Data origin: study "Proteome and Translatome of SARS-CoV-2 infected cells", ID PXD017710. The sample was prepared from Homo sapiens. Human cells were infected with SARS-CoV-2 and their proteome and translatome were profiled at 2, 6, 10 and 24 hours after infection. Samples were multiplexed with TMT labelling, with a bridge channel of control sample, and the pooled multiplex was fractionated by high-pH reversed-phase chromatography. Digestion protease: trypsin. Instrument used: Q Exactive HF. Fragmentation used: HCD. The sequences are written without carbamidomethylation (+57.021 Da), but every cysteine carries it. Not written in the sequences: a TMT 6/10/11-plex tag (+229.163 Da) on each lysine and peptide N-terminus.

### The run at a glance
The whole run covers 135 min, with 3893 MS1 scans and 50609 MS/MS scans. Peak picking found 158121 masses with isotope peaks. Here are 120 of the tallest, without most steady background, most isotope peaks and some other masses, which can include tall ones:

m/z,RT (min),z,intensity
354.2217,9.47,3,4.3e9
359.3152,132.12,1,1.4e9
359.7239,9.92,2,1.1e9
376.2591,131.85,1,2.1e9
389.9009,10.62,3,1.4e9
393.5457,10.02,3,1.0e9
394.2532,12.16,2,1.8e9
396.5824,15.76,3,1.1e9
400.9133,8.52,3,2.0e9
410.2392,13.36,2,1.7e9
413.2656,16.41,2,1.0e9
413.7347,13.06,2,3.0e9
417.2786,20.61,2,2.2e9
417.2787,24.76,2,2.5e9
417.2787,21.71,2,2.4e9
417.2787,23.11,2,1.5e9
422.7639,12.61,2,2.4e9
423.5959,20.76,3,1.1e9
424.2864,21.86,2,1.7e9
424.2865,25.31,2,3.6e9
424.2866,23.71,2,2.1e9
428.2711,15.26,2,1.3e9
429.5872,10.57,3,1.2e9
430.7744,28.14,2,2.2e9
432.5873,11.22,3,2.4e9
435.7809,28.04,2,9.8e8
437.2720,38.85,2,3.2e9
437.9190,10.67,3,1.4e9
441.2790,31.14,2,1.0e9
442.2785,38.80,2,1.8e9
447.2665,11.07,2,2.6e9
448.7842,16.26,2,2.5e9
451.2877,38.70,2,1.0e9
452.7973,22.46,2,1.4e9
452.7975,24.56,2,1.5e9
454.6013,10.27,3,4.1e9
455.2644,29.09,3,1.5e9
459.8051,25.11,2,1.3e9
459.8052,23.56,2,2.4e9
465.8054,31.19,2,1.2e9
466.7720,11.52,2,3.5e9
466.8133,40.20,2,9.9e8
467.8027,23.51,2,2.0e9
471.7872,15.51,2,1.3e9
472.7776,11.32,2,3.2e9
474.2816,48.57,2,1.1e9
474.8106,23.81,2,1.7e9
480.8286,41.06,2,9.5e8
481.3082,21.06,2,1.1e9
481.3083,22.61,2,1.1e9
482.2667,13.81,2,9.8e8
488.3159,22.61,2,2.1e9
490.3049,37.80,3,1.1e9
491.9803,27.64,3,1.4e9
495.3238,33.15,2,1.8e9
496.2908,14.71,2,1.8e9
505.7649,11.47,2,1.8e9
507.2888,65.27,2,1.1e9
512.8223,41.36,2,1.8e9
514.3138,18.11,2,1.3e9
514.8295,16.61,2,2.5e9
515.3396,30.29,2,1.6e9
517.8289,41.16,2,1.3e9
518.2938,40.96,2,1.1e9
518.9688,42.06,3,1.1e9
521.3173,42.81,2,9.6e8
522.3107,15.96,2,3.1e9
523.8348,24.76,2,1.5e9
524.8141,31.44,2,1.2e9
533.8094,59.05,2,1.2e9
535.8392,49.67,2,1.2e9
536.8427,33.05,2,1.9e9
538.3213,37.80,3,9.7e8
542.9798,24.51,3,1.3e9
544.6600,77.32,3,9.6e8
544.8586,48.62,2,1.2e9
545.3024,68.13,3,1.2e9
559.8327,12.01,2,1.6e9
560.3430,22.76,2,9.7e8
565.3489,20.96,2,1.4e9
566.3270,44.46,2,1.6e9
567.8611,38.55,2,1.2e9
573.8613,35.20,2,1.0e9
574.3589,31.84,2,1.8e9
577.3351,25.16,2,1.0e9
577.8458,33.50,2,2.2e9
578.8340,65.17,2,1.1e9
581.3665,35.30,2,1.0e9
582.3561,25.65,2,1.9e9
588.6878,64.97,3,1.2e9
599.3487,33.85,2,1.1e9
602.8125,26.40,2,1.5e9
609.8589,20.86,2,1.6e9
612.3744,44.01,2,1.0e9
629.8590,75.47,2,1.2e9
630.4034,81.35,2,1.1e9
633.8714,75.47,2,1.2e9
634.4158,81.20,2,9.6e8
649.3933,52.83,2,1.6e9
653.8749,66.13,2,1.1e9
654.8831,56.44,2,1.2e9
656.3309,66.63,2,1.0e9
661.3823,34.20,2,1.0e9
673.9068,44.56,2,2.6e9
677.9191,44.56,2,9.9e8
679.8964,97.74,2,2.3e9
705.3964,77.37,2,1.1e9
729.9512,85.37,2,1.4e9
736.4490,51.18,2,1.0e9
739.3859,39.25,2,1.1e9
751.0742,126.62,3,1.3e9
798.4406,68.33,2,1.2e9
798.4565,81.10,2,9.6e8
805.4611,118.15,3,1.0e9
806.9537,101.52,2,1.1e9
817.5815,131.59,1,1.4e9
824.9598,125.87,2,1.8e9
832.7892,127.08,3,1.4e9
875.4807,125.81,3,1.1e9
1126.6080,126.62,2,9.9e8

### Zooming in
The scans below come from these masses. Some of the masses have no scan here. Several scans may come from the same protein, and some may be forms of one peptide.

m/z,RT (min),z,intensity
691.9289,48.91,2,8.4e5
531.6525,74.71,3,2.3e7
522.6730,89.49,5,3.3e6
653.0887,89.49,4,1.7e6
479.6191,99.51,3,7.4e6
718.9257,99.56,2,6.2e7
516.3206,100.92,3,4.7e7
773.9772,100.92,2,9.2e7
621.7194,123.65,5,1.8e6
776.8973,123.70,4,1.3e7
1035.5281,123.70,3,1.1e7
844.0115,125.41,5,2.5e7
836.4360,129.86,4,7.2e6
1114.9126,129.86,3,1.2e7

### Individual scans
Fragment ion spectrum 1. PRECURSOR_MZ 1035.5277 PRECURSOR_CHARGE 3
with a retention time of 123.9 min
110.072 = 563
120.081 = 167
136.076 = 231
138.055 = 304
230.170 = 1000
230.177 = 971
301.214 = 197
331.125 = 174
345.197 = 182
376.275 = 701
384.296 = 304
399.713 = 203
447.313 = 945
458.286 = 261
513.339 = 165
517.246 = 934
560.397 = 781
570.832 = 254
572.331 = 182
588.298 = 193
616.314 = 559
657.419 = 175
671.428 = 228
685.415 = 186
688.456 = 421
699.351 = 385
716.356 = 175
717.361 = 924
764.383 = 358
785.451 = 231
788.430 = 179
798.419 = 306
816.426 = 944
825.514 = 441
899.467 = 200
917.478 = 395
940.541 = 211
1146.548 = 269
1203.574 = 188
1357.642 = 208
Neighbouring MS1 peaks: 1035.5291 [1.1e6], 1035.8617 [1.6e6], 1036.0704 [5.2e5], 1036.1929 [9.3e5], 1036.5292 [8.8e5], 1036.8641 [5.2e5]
Peaks accounted for:
376.28	y1+
447.31	y2+
560.40	y3+
688.46	y4+
825.51	y5+
940.54	y6+
345.20	b1+
517.25	b3+
616.31	b4+
717.36	b5+
816.43	b6+
917.48	b7+
1146.55	b9+
1203.57	b10+
671.43	y4-NH3+
699.35	b5-H2O+
798.42	b6-H2O+
899.47	b7-H2O+
1357.64	b12-H2O+
788.43	a6+
331.13	internal TND
110.07	immonium H
230.17	whole tag
Suggested sequence: DGDVTVTNDGATILSMMDVDHQIAK (confidence 0.99)
From: T-complex protein 1 subunit epsilon (CCT5, P48643)

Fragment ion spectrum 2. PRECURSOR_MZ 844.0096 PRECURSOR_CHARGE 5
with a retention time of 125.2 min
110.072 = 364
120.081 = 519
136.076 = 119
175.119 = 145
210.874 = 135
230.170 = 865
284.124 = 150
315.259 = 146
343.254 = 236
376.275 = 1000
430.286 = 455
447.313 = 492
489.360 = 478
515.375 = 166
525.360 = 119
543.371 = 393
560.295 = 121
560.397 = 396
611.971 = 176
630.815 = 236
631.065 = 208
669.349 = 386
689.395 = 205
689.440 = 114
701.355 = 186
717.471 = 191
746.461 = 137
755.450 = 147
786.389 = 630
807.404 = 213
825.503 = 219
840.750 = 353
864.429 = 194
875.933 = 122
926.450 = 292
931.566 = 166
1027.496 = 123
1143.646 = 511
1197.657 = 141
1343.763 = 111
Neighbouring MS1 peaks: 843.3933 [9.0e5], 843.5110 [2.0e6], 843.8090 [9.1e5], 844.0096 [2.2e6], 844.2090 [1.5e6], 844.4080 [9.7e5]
Peaks accounted for:
175.12	y1+
560.30	y4+
786.39	y6+
669.35	b10++
807.40	b12++
875.93	b13++
926.45	b14++
701.36	b16+++
840.75	b20+++
864.43	b21+++
1027.50	y9-CH4SO+
110.07	immonium H
120.08	immonium F
230.17	whole tag
Suggested sequence: ERPEISPPSDFEHTIHVGFDAVTGEFTGM(ox)PEQWAR picked at isotope +1 (confidence 0.90)
From: Serine/threonine-protein kinase PAK 2 (PAK2, Q13177)

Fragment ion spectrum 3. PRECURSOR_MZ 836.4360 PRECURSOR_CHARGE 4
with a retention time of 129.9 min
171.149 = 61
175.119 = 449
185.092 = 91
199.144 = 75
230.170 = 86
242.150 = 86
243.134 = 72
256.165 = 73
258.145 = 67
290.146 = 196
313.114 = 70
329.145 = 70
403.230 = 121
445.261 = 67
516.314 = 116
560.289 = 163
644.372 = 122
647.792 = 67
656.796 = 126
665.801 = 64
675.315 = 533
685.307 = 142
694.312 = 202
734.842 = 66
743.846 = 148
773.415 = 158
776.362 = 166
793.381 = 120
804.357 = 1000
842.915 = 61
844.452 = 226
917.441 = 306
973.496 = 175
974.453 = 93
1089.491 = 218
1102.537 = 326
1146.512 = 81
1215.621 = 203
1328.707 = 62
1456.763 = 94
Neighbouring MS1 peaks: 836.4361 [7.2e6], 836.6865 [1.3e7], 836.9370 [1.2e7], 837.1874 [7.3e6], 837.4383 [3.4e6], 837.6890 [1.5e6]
Peaks accounted for:
175.12	y1+
290.15	y2+
403.23	y3+
516.31	y4+
644.37	y5+
773.42	y6+
844.45	y7+
973.50	y8+
1102.54	y9+
1215.62	y10+
1328.71	y11+
1456.76	y13+
445.26	b2+
560.29	b3+
675.32	b4+
804.36	b5+
917.44	b6+
1089.49	b8+
1146.51	b9+
776.36	a5+
171.15	internal VV-CO
199.14	internal VV
242.15	internal QL
243.13	internal EI
256.17	internal GVV
258.15	internal TGV
329.15	internal AEQ
230.17	whole tag
Suggested sequence: SQDDEIGDGTTGVVVLAGALLEEAEQLLDR (confidence 0.99)
From: T-complex protein 1 subunit epsilon (CCT5, P48643)

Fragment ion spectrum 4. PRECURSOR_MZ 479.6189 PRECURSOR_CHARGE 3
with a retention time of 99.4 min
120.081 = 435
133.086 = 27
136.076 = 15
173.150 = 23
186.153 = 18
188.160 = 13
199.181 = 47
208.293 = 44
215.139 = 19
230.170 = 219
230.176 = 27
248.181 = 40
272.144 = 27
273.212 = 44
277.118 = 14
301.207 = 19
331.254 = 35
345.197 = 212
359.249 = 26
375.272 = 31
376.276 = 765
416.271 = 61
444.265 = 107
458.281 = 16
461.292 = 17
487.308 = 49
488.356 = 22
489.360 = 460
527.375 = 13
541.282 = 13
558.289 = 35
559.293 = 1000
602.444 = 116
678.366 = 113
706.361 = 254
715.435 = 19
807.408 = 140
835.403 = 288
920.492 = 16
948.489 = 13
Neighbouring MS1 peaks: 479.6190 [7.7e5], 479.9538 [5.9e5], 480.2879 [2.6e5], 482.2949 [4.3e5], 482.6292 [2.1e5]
Peaks accounted for:
376.28	y1+
489.36	y2+
602.44	y3+
345.20	b1+
444.27	b2+
559.29	b3+
706.36	b4+
835.40	b5+
948.49	b6+
359.25	y1-NH3+
541.28	b3-H2O+
416.27	a2+
678.37	a4+
807.41	a5+
920.49	a6+
277.12	internal FE
120.08	immonium F
230.17	whole tag
Suggested sequence: DVDFELIK (confidence 0.99)
From: T-complex protein 1 subunit epsilon (CCT5, P48643)

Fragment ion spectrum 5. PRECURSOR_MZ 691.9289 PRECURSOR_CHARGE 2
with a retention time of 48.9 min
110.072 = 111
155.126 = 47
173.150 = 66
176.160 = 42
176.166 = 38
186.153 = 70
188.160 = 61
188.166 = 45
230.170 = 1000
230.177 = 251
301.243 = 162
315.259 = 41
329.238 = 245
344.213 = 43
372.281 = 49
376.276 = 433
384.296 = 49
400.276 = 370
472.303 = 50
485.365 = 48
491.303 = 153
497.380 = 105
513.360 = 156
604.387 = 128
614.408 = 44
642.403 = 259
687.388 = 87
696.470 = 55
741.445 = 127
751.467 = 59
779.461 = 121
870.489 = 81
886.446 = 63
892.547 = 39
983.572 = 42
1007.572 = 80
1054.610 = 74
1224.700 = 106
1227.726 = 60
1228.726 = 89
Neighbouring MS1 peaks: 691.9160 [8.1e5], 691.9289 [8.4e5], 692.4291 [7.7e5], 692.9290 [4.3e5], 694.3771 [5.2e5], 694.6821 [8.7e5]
Peaks accounted for:
376.28	y1+
491.30	y2+
604.39	y3+
741.45	y4+
870.49	y5+
983.57	y6+
1054.61	y7+
329.24	b1+
400.28	b2+
513.36	b3+
642.40	b4+
779.46	b5+
892.55	b6+
1007.57	b7+
301.24	a1+
372.28	a2+
485.37	a3+
614.41	a4+
751.47	a5+
110.07	immonium H
230.17	whole tag
Suggested sequence: VAIEHLDK (confidence 0.90)
From: T-complex protein 1 subunit epsilon (CCT5, P48643)

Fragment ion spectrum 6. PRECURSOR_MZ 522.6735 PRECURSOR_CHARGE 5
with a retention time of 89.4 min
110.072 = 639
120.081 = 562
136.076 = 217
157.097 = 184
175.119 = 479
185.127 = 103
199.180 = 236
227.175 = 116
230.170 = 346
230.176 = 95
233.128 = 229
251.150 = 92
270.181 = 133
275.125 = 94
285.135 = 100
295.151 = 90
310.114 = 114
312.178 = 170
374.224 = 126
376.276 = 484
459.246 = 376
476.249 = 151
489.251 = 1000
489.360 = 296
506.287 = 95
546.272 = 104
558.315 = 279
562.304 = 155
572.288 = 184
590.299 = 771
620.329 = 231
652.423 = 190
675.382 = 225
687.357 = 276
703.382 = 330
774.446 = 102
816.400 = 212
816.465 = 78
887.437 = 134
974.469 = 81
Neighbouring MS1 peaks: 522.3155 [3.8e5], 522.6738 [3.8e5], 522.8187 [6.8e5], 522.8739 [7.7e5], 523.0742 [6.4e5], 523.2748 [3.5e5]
Peaks accounted for:
175.12	y1+
312.18	y2+
459.25	y3+
558.32	y4+
687.36	y5+
816.40	y6+
887.44	y7+
974.47	y8+
374.22	b2+
489.25	b3+
590.30	b4+
703.38	b5+
816.47	b6+
295.15	y2-NH3+
572.29	b4-H2O+
562.30	a4+
199.18	internal LL-CO
227.18	internal LL
251.15	internal LH
275.13	internal HH
285.14	internal FH
310.11	internal HGD
110.07	immonium H
120.08	immonium F
230.17	whole tag
Suggested sequence: SGDTLLLLHHGDFSAEEVFHR (confidence 0.99)
From: Transmembrane protein 43 (TMEM43, Q9BTV4)

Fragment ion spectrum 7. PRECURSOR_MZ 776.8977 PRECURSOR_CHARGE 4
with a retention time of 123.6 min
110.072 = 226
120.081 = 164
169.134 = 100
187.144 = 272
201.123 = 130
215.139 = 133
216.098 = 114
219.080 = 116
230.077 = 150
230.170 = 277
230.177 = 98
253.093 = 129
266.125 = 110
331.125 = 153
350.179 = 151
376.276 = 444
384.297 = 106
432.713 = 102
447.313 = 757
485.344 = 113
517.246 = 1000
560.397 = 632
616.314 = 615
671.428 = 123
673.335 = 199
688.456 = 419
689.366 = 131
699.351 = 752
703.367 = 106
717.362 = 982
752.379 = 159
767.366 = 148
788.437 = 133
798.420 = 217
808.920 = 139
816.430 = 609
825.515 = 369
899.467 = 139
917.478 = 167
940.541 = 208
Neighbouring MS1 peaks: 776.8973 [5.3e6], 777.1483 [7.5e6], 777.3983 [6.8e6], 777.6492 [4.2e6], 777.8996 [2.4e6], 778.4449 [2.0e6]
Same neutral mass as scan 1, in a different charge state and at about the same time. Recurring here: that scan's b6+, b7+, y1+, y2+, y3+, y4+, y5+ and y6+.
Peaks accounted for:
376.28	y1+
447.31	y2+
560.40	y3+
688.46	y4+
825.52	y5+
940.54	y6+
752.38	y11++
808.92	y12++
517.25	b3+
616.31	b4+
717.36	b5+
816.43	b6+
917.48	b7+
671.43	y4-NH3+
699.35	b5-H2O+
798.42	b6-H2O+
899.47	b7-H2O+
689.37	a5+
788.44	a6+
187.14	internal TI-CO
201.12	internal VT
215.14	internal TI
216.10	internal TN
219.08	internal SM
230.08	internal ND
253.09	internal DH
266.13	internal HQ
331.13	internal TND
110.07	immonium H
230.17	whole tag
Suggested sequence: DGDVTVTNDGATILSMMDVDHQIAK (confidence 0.99)
From: T-complex protein 1 subunit epsilon (CCT5, P48643)

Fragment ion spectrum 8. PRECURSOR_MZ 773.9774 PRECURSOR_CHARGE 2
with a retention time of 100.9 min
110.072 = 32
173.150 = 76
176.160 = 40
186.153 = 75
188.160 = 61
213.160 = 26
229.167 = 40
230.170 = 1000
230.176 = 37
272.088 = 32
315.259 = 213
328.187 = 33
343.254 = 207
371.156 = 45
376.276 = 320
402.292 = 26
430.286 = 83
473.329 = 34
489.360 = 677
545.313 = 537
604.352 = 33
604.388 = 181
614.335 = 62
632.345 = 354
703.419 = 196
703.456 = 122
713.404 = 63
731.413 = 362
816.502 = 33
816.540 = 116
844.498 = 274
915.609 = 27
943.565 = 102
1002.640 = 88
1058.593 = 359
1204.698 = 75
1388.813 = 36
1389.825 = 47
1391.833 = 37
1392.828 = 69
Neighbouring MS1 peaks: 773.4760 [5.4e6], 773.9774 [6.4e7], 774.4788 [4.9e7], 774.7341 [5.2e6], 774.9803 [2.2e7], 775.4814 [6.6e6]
Peaks accounted for:
376.28	y1+
489.36	y2+
604.39	y3+
703.46	y4+
816.54	y5+
915.61	y6+
1002.64	y7+
1204.70	y9+
343.25	b1+
430.29	b2+
545.31	b3+
632.35	b4+
731.41	b5+
844.50	b6+
943.57	b7+
1058.59	b8+
614.34	b4-H2O+
713.40	b5-H2O+
315.26	a1+
402.29	a2+
604.35	a4+
703.42	a5+
816.50	a6+
213.16	internal VL
328.19	internal LVD
230.17	whole tag
Suggested sequence: ISDSVLVDIK (confidence 0.99)
From: T-complex protein 1 subunit epsilon (CCT5, P48643)

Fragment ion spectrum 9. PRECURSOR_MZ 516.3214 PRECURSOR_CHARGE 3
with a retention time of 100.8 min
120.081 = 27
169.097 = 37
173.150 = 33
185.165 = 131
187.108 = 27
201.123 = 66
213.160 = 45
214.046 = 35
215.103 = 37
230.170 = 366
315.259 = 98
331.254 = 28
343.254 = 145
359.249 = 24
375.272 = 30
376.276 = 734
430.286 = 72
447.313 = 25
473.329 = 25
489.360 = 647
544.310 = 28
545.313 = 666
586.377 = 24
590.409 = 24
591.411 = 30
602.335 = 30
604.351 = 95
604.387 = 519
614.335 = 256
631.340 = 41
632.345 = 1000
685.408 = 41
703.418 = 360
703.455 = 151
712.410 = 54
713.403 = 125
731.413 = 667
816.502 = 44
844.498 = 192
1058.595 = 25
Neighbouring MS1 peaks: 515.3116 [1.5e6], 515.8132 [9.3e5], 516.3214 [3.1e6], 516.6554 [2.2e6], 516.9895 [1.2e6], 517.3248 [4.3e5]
The same neutral mass as scan 8, in a different charge state and at about the same time. The peaks in common include scan 8's b4+, b5+, b6+, b8+, y1+, y2+, y3+ and y4+.
Peaks accounted for:
376.28	y1+
489.36	y2+
604.39	y3+
703.46	y4+
343.25	b1+
430.29	b2+
545.31	b3+
632.35	b4+
731.41	b5+
844.50	b6+
1058.60	b8+
359.25	y1-NH3+
586.38	y3-H2O+
614.34	b4-H2O+
713.40	b5-H2O+
315.26	a1+
604.35	a4+
703.42	a5+
816.50	a6+
169.10	internal SV-H2O
185.17	internal VL-CO
187.11	internal SV
213.16	internal VL
215.10	internal VD
230.17	whole tag
Suggested sequence: ISDSVLVDIK (confidence 0.99)
From: T-complex protein 1 subunit epsilon (CCT5, P48643)

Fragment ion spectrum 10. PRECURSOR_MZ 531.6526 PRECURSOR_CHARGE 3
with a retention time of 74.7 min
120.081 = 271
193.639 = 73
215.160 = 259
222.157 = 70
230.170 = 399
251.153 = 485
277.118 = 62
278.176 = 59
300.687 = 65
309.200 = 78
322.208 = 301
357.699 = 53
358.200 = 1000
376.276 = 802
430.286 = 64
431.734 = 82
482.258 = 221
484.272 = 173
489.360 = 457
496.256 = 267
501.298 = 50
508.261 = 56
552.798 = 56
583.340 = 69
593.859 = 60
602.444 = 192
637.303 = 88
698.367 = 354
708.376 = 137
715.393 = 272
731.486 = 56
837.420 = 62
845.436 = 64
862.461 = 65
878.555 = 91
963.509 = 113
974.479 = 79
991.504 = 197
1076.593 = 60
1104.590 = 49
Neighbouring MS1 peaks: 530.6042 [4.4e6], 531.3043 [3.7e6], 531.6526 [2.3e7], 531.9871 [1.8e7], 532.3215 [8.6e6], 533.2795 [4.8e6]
Compared with scan 4, the neutral mass is about 156.10 Da heavier. The peaks in common include scan 4's y1+, y2+ and y3+. Shifted by that mass: scan 4's b1+ to 501.30 (b2+ here), b3+ to 715.39 (b4+ here), b4+ to 862.46 (b5+ here), b5+ to 991.50 (b6+ here), b6+ to 1104.59 (b7+ here).
Peaks accounted for:
376.28	y1+
489.36	y2+
602.44	y3+
731.49	y4+
878.56	y5+
193.64	b1++
501.30	b2+
251.15	b2++
300.69	b3++
715.39	b4+
358.20	b4++
862.46	b5+
431.73	b5++
991.50	b6+
496.26	b6++
1104.59	b7+
552.80	b7++
484.27	b2-NH3+
583.34	b3-NH3+
698.37	b4-NH3+
845.44	b5-NH3+
974.48	b6-NH3+
963.51	a6+
1076.59	a7+
277.12	internal FE
120.08	immonium F
230.17	whole tag
Suggested sequence: RDVDFELIK (confidence 0.99)
From: T-complex protein 1 subunit epsilon (CCT5, P48643)

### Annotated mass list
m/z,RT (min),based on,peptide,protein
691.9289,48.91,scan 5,VAIEHLDK,CCT5
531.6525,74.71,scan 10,RDVDFELIK,CCT5
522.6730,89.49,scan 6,SGDTLLLLHHGDFSAEEVFHR,TMEM43
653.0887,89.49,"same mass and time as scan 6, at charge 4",SGDTLLLLHHGDFSAEEVFHR,TMEM43
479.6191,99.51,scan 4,DVDFELIK,CCT5
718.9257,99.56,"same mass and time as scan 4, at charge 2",DVDFELIK,CCT5
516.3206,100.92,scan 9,ISDSVLVDIK,CCT5
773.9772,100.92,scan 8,ISDSVLVDIK,CCT5
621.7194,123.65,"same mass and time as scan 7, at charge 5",DGDVTVTNDGATILSMMDVDHQIAK,CCT5
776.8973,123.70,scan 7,DGDVTVTNDGATILSMMDVDHQIAK,CCT5
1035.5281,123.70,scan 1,DGDVTVTNDGATILSMMDVDHQIAK,CCT5
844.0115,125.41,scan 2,ERPEISPPSDFEHTIHVGFDAVTGEFTGM(ox)PEQWAR picked at isotope +1,PAK2
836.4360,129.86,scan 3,SQDDEIGDGTTGVVVLAGALLEEAEQLLDR,CCT5
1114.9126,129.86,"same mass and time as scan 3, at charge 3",SQDDEIGDGTTGVVVLAGALLEEAEQLLDR,CCT5

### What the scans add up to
- Scans 1, 3, 4, 5, 7, 8, 9 and 10: 6 peptides of T-complex protein 1 subunit epsilon (CCT5, P48643). These scans cover residues 65-89, 97-126, 143-160 and 202-210 of its 541 residues.